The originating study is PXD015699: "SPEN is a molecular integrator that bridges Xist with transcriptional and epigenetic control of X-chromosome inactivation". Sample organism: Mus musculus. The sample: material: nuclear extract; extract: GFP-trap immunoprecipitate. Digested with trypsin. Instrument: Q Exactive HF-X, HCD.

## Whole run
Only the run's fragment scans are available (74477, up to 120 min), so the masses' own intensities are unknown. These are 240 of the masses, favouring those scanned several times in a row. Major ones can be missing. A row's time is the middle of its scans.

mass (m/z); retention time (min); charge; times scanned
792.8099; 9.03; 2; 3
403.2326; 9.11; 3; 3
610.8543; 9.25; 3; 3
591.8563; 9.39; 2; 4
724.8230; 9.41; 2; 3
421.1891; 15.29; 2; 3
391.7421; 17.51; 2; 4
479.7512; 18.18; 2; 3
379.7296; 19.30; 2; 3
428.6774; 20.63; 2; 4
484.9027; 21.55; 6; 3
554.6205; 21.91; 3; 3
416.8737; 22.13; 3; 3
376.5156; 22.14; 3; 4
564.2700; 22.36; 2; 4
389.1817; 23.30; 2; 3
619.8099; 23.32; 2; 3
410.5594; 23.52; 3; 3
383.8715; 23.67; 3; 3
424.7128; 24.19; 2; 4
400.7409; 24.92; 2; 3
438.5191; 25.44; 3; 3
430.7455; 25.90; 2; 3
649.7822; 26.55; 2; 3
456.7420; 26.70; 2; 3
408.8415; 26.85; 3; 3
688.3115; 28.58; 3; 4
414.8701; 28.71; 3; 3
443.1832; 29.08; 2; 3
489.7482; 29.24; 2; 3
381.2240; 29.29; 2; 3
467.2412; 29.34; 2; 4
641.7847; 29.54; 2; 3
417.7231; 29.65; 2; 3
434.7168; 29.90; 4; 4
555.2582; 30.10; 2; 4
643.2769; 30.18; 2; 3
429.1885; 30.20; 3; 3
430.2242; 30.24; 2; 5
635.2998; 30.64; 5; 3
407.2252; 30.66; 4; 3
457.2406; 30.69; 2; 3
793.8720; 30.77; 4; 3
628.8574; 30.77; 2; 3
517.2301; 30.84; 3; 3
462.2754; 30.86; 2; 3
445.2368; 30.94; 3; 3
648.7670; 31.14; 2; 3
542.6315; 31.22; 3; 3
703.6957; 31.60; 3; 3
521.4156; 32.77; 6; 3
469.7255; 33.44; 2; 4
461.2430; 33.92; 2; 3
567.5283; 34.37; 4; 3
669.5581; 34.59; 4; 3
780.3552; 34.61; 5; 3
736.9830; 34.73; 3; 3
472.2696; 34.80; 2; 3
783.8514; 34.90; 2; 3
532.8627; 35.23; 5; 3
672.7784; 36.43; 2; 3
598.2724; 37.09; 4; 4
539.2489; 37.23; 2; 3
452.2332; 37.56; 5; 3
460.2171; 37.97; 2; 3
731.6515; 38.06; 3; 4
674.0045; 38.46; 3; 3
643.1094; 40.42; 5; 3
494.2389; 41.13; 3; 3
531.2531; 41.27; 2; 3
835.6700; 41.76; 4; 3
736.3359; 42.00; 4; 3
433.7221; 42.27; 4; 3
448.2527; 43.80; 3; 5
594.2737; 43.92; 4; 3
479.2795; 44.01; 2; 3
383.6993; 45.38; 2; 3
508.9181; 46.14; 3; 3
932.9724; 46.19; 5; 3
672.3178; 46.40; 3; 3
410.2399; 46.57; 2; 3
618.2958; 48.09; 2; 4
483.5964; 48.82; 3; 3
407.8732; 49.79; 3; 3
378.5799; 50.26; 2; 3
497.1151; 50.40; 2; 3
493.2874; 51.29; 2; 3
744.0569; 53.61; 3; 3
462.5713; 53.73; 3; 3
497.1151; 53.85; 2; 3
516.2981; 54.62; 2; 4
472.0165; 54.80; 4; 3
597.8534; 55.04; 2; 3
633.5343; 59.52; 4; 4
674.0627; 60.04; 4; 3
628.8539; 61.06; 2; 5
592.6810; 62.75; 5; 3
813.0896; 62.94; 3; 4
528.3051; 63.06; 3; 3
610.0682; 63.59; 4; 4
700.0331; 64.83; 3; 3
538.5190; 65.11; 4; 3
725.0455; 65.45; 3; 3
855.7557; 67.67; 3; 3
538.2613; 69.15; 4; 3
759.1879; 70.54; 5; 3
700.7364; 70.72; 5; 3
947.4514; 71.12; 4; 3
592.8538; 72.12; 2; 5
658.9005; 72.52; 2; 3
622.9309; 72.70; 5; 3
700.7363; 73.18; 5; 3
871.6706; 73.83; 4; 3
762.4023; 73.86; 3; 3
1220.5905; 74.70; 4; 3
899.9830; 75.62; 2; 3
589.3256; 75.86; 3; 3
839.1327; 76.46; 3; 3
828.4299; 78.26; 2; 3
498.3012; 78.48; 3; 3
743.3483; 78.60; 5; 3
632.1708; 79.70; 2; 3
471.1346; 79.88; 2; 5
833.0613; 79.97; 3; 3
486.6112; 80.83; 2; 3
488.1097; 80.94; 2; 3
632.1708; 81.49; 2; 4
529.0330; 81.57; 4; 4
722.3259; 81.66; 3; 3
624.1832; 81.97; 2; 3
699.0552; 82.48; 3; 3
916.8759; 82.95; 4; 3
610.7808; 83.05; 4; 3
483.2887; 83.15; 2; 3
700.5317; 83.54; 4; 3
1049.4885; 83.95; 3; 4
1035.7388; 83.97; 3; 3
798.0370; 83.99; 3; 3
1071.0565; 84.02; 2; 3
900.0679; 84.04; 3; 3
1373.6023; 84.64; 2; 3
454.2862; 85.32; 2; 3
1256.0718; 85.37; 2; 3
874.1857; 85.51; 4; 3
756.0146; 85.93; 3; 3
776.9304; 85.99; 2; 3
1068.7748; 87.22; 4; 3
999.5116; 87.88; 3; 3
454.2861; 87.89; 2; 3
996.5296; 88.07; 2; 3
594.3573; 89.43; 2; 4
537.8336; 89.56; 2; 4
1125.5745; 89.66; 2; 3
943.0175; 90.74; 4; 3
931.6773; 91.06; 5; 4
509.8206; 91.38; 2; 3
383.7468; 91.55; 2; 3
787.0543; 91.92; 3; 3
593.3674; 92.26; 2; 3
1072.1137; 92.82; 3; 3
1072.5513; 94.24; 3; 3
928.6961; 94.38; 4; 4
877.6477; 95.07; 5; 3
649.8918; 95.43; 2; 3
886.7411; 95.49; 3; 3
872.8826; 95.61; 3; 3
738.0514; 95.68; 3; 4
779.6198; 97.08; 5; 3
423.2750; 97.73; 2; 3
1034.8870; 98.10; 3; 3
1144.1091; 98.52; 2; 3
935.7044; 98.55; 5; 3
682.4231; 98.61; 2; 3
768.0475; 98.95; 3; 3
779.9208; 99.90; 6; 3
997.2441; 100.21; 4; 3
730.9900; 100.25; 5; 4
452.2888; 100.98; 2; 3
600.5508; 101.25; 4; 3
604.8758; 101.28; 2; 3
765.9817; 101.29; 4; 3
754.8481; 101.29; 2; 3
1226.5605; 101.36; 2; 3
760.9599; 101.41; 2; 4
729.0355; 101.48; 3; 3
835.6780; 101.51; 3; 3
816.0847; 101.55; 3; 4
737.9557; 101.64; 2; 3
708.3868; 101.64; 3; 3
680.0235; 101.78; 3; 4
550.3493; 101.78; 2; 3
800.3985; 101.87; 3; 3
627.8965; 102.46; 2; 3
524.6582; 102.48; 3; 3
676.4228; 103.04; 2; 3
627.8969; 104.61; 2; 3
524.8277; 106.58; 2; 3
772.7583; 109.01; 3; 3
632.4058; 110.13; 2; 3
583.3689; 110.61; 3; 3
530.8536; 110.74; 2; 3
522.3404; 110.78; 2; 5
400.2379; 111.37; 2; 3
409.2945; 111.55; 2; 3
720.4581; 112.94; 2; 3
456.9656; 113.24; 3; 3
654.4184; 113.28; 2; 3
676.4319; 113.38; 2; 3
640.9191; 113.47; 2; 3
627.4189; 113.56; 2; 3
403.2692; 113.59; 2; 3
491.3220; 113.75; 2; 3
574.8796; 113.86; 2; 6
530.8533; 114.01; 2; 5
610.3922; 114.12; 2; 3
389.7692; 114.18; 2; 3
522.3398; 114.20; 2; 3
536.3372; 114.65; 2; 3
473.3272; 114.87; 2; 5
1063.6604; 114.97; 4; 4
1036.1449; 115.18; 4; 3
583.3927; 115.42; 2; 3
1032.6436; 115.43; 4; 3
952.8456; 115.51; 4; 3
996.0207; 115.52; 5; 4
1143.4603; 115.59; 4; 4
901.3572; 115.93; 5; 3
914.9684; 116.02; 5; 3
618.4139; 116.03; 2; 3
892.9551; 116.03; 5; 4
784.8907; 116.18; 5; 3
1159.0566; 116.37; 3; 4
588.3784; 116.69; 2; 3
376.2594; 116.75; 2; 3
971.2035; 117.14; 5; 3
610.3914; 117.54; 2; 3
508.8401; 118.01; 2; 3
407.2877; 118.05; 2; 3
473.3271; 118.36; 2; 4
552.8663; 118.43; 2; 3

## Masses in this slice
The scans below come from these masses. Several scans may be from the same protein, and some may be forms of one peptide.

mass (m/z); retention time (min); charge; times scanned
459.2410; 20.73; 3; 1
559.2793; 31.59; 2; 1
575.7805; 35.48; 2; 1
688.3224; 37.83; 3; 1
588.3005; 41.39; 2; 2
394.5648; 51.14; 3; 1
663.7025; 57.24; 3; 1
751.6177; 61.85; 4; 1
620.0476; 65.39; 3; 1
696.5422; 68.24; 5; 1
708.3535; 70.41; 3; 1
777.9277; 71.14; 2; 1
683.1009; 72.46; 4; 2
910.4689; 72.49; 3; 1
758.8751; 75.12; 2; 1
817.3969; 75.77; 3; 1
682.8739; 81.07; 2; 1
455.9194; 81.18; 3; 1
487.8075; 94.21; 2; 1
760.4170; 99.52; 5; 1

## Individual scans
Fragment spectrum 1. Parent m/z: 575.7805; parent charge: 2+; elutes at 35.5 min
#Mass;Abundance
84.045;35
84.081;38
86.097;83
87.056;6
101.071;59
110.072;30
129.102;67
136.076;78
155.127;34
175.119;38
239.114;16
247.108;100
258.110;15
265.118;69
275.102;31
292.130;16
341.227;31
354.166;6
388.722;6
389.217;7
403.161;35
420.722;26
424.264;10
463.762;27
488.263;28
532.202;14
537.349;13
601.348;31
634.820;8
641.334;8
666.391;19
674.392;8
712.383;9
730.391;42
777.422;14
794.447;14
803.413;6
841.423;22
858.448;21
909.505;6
Peaks accounted for: 155.127 is y1 +K[+8.0142], 341.227 is y3 +SV, 488.263 is y4 +M[+15.9949], 601.348 is y5 +L, 730.391 is y6 +E, 858.448 is y7 +Q, 424.264 is y4-64, 537.349 is y5-64, 666.391 is y6-64, 712.383 is y6-18, 794.447 is y7-64, 841.423 is y7-17, 420.722 is y7-18^2, 275.102 is b2-18, 403.161 is b3-18, 532.202 is b4-18, 265.118 is a2, 258.110 is internal-QE, 292.130 is internal-YQ, 84.045 is Imm-E-18, 86.097 is Imm-L/I, 101.071 is Imm-Q, 136.076 is Imm-Y
Hits:
* EYQELM[+15.9949]SVK[+8.0142]	near certain

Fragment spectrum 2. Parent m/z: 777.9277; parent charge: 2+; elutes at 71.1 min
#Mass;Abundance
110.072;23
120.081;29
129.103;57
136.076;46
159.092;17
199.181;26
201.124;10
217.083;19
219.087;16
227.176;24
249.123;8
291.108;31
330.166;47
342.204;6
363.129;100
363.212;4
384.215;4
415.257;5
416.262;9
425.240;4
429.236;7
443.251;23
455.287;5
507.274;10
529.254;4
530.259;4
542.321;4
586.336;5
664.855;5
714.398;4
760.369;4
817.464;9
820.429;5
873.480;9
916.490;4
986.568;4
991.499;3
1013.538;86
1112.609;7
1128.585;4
Peaks accounted for: 416.262 is y4, 916.490 is y9, 1013.538 is y10 +P, 507.274 is y10^2, 1112.609 is y11 +V, 217.083 is b2 +SE, 330.166 is b3 +L, 443.251 is b4 +L, 542.321 is b5 +V, 425.240 is b4-18, 415.257 is a4, 342.204 is internal-LDL, 455.287 is internal-ELLV
Hits:
* SELLVPGSQLDLGAR	very likely

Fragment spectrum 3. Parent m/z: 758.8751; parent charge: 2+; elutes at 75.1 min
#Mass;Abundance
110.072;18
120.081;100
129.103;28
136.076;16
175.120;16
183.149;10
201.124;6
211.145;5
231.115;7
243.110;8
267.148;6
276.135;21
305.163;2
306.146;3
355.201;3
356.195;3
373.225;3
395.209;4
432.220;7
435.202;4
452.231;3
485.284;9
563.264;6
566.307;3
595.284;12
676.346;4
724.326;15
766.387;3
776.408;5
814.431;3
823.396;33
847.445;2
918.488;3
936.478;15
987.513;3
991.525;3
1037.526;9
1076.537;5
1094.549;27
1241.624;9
Peaks accounted for: 175.120 is y1 +R, 432.220 is y4 +GAE, 595.284 is y5 +Y, 724.326 is y6 +E, 823.396 is y7 +V, 936.478 is y8 +I, 1037.526 is y9 +T, 1094.549 is y10 +G, 1241.624 is y11 +F, 276.135 is b3 +AGF, 1076.537 is y10-18, 563.264 is b6-18, 676.346 is b7-18, 306.146 is internal-FGT, 120.081 is Imm-F, 136.076 is Imm-Y
Hits:
* AGFFGTIVEYGAER	near certain

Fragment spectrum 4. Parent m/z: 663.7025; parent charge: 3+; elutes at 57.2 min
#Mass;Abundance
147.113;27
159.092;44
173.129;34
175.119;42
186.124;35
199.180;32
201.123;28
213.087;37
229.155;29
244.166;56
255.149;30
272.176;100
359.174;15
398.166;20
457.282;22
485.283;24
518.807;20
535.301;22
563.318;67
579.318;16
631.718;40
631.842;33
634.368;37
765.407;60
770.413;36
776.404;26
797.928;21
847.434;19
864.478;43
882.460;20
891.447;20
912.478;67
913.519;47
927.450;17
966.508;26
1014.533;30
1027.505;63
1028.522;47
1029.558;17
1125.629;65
Peaks accounted for: 147.113 is y1 +K, 244.166 is y2 +P, 457.282 is y8^2, 1125.629 is y10 +PD, 563.318 is y10^2, 535.301 is b5, 634.368 is b6 +V, 765.407 is b7 +M, 864.478 is b8 +V, 359.174 is internal-QVM
Hits:
* GVLHQVMVPDSEALRIPK	very likely

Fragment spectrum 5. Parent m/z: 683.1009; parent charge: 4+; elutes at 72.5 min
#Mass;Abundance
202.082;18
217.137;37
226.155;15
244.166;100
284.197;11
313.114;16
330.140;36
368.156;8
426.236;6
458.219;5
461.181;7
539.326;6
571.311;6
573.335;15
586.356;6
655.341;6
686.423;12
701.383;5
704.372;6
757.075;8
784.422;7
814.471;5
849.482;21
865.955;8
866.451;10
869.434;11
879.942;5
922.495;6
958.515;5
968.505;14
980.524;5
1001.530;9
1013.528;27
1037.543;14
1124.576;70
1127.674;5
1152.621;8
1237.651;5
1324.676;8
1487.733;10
Peaks accounted for: 244.166 is y2 +PK, 586.356 is y5 +KVD, 701.383 is y6 +D, 814.471 is y7 +L, 1127.674 is y10 +SLL, 784.422 is y14^2, 865.955 is y15^2 +Y, 922.495 is y16^2 +L, 1001.530 is y18^2 +SA, 757.075 is y21^3 +PGL, 202.082 is b2 +SN, 330.140 is b3 +Q, 461.181 is b4 +M, 226.155 is y2-18, 313.114 is b3-17, 426.236 is internal-PGLSA, 866.451 is y15^2 isotope
Hits:
* SNQMPGLSALYSSEHSLLLDKVDPK	near certain

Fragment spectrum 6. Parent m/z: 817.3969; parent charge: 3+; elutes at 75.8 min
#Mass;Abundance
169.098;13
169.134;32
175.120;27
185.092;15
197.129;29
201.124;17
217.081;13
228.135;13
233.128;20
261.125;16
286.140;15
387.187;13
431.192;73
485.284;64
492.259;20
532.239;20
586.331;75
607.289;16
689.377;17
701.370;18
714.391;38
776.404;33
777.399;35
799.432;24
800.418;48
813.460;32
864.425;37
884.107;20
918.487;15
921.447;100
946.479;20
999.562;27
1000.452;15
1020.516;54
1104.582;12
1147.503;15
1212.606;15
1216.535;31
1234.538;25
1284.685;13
Peaks accounted for: 175.120 is y1 +R, 492.259 is y4 +VMS, 607.289 is y5 +D, 777.399 is y7 +GI, 864.425 is y8 +S, 921.447 is y9 +G, 1020.516 is y10 +V, 201.124 is b2 +LS, 1000.452 is b9, 1147.503 is b10 +F, 1234.538 is b11 +S, 1216.535 is b11-18, 286.140 is internal-GID
Hits:
* LSETSHMDVFSPVVGSGIDVMSR	near certain

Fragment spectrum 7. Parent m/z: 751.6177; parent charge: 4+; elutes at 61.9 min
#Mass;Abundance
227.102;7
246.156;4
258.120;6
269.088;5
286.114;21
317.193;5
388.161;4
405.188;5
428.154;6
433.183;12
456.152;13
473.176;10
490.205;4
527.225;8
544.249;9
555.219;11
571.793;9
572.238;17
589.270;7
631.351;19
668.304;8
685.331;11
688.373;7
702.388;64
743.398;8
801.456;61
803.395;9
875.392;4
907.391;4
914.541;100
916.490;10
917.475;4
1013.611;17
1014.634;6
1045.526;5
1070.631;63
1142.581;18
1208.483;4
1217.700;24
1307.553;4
Peaks accounted for: 246.156 is y2 +AR, 688.373 is y6, 803.395 is y7 +D, 916.490 is y8 +L, 1045.526 is y9 +E, 1142.581 is y10 +P, 571.793 is y10^2, 907.391 is b8, 1208.483 is b11 +ADD, 1307.553 is b12 +V
Hits:
* SYVHSDAFADDVGKGQAIPELDSNLQAR	very likely

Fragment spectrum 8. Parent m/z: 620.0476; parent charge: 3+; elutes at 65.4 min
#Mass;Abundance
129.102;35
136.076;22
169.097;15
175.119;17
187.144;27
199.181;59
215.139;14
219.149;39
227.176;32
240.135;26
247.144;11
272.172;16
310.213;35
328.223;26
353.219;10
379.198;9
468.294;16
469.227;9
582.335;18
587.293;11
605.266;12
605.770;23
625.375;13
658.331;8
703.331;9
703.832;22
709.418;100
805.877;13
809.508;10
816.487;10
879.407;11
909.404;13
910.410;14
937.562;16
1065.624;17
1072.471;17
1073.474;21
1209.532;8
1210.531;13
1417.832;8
Peaks accounted for: 175.119 is y1 +R, 272.172 is y2 +P, 468.294 is y4 +PV, 582.335 is y5 +N, 809.508 is y7 +VK, 937.562 is y8 +Q, 1065.624 is y9 +Q, 625.375 is y11^2 +AL, 1417.832 is y13 +PA, 709.418 is y13^2, 816.487 is y15^2 +TI, 227.176 is b2 +II, 328.223 is b3 +T, 310.213 is b3-18, 199.181 is a2, 169.097 is internal-PA, 187.144 is internal-IT-28, 215.139 is internal-IT, 240.135 is internal-PAA, 353.219 is internal-IPAA
Hits:
* IITIPAALQQVKNPVPR	near certain

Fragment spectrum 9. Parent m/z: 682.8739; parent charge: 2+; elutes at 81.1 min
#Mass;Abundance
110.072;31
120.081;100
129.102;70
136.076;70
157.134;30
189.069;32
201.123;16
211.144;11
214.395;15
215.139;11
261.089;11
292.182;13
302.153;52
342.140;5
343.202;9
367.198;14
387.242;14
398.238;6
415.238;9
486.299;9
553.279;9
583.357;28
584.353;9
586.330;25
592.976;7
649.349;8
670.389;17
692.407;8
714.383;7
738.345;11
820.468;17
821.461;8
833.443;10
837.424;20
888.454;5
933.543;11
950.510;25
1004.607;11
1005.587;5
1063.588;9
Peaks accounted for: 367.198 is y3 +YGK, 553.279 is y4 +W, 837.424 is y7 +VNA, 950.510 is y8 +I, 1063.588 is y9 +I, 189.069 is b2 +MG, 302.153 is b3 +L, 415.238 is b4 +I, 129.102 is y1-18, 387.242 is a4, 398.238 is internal-IVNA, 136.076 is Imm-Y
Hits:
* MGLIIVNAWYGK	near certain

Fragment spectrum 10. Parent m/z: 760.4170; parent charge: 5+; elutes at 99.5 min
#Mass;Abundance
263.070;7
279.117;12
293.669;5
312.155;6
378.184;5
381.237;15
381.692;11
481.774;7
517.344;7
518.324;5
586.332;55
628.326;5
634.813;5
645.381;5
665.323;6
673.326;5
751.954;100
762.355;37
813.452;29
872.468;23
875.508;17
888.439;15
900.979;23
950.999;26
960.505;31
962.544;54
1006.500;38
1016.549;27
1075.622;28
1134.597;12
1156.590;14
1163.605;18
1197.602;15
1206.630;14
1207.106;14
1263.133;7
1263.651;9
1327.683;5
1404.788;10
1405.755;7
Peaks accounted for: 517.344 is y4, 381.237 is y6^2 +PF, 875.508 is y7 +N, 962.544 is y8 +S, 481.774 is y8^2, 1075.622 is y9 +I, 645.381 is y11^2 +TL, 1404.788 is y12 +D
Hits:
* VVLSDSPQLSERKEVELEELIDTLISNPFLTRK	toss-up

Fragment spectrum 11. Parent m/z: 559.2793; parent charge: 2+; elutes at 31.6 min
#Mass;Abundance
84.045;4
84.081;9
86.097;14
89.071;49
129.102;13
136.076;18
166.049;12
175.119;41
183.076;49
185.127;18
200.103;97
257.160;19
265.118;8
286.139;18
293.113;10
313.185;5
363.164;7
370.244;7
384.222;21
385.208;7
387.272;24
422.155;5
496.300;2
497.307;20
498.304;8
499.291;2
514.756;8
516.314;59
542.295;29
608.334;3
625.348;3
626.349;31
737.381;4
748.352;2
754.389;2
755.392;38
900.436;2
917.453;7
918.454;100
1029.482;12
Peaks accounted for: 185.127 is y1 +R[+10.0083], 313.185 is y2 +Q, 384.222 is y3 +A, 497.307 is y4 +I, 626.349 is y5 +E, 755.392 is y6 +E, 918.454 is y7 +Y, 200.103 is b2 +AQ, 363.164 is b3 +Y, 608.334 is y5-18, 737.381 is y6-18, 900.436 is y7-18, 1029.482 is y8-17, 514.756 is y8-18^2, 183.076 is b2-17, 265.118 is internal-YE-28, 293.113 is internal-YE, 422.155 is internal-YEE, 84.045 is Imm-E-18, 86.097 is Imm-L/I, 136.076 is Imm-Y
Hits:
* AQYEEIAQR[+10.0083]	near certain

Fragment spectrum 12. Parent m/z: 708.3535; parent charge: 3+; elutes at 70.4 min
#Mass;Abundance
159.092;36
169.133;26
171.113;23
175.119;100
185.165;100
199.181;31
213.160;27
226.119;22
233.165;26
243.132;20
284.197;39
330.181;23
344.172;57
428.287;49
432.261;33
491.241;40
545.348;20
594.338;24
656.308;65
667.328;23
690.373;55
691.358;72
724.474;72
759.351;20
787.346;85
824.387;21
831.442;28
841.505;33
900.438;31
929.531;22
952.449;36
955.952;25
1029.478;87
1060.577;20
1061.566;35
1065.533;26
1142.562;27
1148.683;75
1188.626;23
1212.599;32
Peaks accounted for: 594.338 is y5, 824.387 is y7 +DD, 952.449 is y8 +Q, 1065.533 is y9 +I, 1212.599 is y10 +F, 955.952 is y16^2, 213.160 is b2 +LV, 691.358 is y6-18, 185.165 is a2
Hits:
* LVSAVDYYFIQDDGSRFK	very likely

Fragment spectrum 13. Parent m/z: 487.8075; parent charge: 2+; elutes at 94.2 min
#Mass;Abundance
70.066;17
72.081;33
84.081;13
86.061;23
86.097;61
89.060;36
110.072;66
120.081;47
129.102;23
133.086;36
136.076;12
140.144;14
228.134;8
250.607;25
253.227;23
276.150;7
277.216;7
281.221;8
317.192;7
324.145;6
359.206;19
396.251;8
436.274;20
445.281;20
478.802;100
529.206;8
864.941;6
Peaks accounted for: none
Hits: not identified

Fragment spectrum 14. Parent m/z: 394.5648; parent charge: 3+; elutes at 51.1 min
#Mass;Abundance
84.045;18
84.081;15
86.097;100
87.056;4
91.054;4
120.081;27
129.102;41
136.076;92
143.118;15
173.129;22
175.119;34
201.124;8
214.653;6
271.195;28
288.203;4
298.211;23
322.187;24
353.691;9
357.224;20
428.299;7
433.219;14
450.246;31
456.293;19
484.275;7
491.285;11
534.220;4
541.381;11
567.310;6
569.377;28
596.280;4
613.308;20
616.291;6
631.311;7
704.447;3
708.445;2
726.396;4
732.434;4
Peaks accounted for: 175.119 is y1 +R, 322.187 is y2 +F, 450.246 is y3 +Q, 613.308 is y4 +Y, 726.396 is y5 +L, 491.285 is y7^2 +RV, 201.124 is b2 +SL, 357.224 is b3 +R, 456.293 is b4 +V, 569.377 is b5 +L, 732.434 is b6 +Y, 433.219 is y3-17, 596.280 is y4-17, 173.129 is a2, 428.299 is a4, 541.381 is a5, 704.447 is a6, 84.045 is Imm-Q-17, 86.097 is Imm-L/I, 120.081 is Imm-F, 136.076 is Imm-Y
Hits:
* SLRVLYQFR	near certain

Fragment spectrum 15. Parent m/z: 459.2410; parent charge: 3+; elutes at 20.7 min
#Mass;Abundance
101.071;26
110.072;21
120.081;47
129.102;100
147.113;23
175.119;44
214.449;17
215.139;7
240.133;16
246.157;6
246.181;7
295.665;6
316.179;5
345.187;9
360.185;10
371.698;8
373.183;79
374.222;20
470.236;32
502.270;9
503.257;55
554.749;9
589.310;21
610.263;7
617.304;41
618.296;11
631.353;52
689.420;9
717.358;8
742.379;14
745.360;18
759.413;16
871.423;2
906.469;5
Peaks accounted for: 175.119 is y1 +R, 246.157 is y2 +A, 503.257 is y4 +EQ, 631.353 is y5 +K, 316.179 is y5^2, 759.413 is y6 +Q, 502.270 is y8^2 +PF, 373.183 is b3 +RSE, 470.236 is b4 +P, 617.304 is b5 +F, 745.360 is b6 +Q, 742.379 is y6-17, 371.698 is y6-17^2, 345.187 is a3, 589.310 is a5, 101.071 is Imm-Q, 120.081 is Imm-F
Hits:
* RSEPFQKEQAR	near certain

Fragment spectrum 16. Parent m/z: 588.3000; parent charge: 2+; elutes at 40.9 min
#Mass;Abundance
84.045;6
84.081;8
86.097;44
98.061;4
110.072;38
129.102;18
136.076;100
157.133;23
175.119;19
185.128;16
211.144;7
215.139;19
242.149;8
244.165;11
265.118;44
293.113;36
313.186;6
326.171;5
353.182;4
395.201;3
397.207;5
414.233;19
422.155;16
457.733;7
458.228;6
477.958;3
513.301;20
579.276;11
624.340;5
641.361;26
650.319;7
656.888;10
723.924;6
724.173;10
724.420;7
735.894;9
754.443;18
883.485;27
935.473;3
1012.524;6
Peaks accounted for: 185.128 is y1 +R[+10.0083], 242.149 is y2 +G, 313.186 is y3 +A, 414.233 is y4 +T, 513.301 is y5 +V, 641.361 is y6 +Q, 754.443 is y7 +L, 883.485 is y8 +E, 1012.524 is y9 +E, 293.113 is b2 +YE, 422.155 is b3 +E, 397.207 is y4-17, 265.118 is a2, 84.045 is Imm-E-18, 86.097 is Imm-L/I, 136.076 is Imm-Y
Hits:
* YEELQVTAGR[+10.0083]	near certain

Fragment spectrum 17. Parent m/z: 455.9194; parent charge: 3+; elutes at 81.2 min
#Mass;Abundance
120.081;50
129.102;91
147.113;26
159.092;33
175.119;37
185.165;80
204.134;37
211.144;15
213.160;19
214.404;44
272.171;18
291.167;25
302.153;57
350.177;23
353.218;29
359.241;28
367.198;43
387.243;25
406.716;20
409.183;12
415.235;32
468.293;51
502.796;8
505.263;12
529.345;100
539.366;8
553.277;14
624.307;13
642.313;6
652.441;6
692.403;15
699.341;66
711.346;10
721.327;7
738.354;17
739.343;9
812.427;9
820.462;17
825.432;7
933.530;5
Peaks accounted for: 147.113 is y1 +K, 204.134 is y2 +G, 367.198 is y3 +Y, 553.277 is y4 +W, 624.307 is y5 +A, 738.354 is y6 +N, 302.153 is b3 +MGL, 415.235 is b4 +I, 129.102 is y1-18, 721.327 is y6-17, 387.243 is a4, 159.092 is Imm-W
Hits:
* MGLIIVNAWYGK with an M+1 precursor	near certain

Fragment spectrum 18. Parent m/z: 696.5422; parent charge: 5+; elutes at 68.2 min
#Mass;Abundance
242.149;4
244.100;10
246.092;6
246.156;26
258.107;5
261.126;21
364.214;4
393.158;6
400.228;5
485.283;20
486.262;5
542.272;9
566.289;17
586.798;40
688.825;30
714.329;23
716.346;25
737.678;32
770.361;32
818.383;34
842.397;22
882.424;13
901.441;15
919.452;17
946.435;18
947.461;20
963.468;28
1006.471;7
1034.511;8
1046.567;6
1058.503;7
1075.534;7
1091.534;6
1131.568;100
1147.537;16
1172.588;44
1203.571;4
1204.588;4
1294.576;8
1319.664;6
Peaks accounted for: 947.461 is y8, 1075.534 is y9 +Q, 1172.588 is y10 +P, 586.798 is y10^2, 1319.664 is y11 +F, 542.272 is b4, 818.383 is b6 +FE, 946.435 is b7 +Q, 1203.571 is b9 +KE, 716.346 is b11^2 +EV, 901.441 is b14^2 +LQE, 882.424 is b21^3, 1058.503 is y9-17, 1006.471 is b16-17^2, 393.158 is internal-NMF
Hits:
* RQQEFEQKEEVLQELNMFPQLDDEATRK	very likely

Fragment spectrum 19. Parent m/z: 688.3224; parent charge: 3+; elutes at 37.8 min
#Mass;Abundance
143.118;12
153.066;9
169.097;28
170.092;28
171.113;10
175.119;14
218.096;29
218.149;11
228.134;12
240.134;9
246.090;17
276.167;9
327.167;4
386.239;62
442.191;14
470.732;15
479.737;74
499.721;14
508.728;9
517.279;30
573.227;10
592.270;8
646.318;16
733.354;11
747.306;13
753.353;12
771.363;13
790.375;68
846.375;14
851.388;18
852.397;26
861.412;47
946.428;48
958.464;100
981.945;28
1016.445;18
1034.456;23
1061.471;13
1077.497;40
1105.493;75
Peaks accounted for: 218.149 is y2 +AK, 386.239 is y4 +PA, 517.279 is y5 +M, 733.354 is y7 +TD, 790.375 is y8 +G, 861.412 is y9 +A, 958.464 is y10 +P, 479.737 is y10^2, 246.090 is b2 +NM, 747.306 is b6, 846.375 is b7 +V, 1034.456 is b9 +ST, 1105.493 is b10 +A, 470.732 is y10-18^2, 1016.445 is b9-18, 508.728 is b9-18^2, 218.096 is a2, 1077.497 is a10, 169.097 is internal-AP, 240.134 is internal-APA, 327.167 is internal-PAGT, 442.191 is internal-PAGTD
Hits:
* NMSEREVSTAPAGTDMPAAK	near certain

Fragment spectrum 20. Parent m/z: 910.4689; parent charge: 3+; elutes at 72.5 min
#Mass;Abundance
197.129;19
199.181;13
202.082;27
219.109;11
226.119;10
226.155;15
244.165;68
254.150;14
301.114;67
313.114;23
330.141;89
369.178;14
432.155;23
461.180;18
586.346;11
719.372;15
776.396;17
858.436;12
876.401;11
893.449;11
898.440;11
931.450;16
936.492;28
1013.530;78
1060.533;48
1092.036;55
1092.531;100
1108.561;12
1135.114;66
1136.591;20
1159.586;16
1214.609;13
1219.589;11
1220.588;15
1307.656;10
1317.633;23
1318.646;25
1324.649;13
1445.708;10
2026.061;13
The same neutral mass as scan 5, at another charge and at about the same time. Recurring here: that scan's b2, b3, b4 and y2.
Peaks accounted for: 244.165 is y2 +PK, 1135.114 is y21^2, 202.082 is b2 +SN, 330.141 is b3 +Q, 461.180 is b4 +M, 226.155 is y2-18, 313.114 is b3-17
Hits:
* SNQMPGLSALYSSEHSLLLDKVDPK	toss-up

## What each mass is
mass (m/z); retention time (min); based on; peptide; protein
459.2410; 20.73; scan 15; RSEPFQKEQAR; Haus6
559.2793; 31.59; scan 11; AQYEEIAQR[+10.0083]; KRT6A of Homo sapiens (or a close relative), a contaminant
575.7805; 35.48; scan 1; EYQELM[+15.9949]SVK[+8.0142]; -
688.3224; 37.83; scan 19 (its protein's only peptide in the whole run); NMSEREVSTAPAGTDMPAAK; Eed (or a close relative) (rests on one peptide)
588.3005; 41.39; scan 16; YEELQVTAGR[+10.0083]; KRT6A of Homo sapiens (or a close relative), a contaminant
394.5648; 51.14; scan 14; SLRVLYQFR; Dnajc11
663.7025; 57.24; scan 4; GVLHQVMVPDSEALRIPK; Dnajc11
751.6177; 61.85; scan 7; SYVHSDAFADDVGKGQAIPELDSNLQAR; Haus6
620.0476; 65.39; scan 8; IITIPAALQQVKNPVPR; Pole
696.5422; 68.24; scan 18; RQQEFEQKEEVLQELNMFPQLDDEATRK; Gnl3l
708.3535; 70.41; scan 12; LVSAVDYYFIQDDGSRFK; Pole
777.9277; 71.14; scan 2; SELLVPGSQLDLGAR; Pop1
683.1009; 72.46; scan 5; SNQMPGLSALYSSEHSLLLDKVDPK; Pole
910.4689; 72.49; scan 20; SNQMPGLSALYSSEHSLLLDKVDPK (uncertain); Pole, if the peptide is right
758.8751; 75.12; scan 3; AGFFGTIVEYGAER; Dnajc11
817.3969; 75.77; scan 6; LSETSHMDVFSPVVGSGIDVMSR; Haus6
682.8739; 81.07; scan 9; MGLIIVNAWYGK; Dnajc11
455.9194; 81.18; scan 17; MGLIIVNAWYGK with an M+1 precursor; Dnajc11
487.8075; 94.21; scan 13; unknown; -
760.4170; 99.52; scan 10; VVLSDSPQLSERKEVELEELIDTLISNPFLTRK (uncertain); Haus6, if the peptide is right

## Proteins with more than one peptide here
- Scans 3, 4, 9, 14 and 17: 4 peptides of DnaJ homolog subfamily C member 11 (Dnajc11, Q5U458). These scans cover residues 328-341, 460-471 and 524-550 of its 559 residues.
- Scans 5, 8 and 12: 3 peptides of DNA polymerase epsilon catalytic subunit A (Pole, Q9WVF7). These scans cover residues 78-95, 1144-1160 and 1519-1543 of its 2283 residues. Scan 20 may belong here too.
- Scans 6, 7 and 15: 3 peptides of HAUS augmin-like complex, subunit 6 (Haus6, Q6NV99). These scans cover residues 527-537, 698-720 and 788-815 of its 933 residues. Scan 10 may belong here too.
- Scans 11 and 16: 2 peptides of Keratin, type II cytoskeletal 6A (KRT6A, P02538, Homo sapiens), a common contaminant. These scans cover residues 339-347 and 360-369 of its 564 residues. 1 of the peptides could also come from a close relative.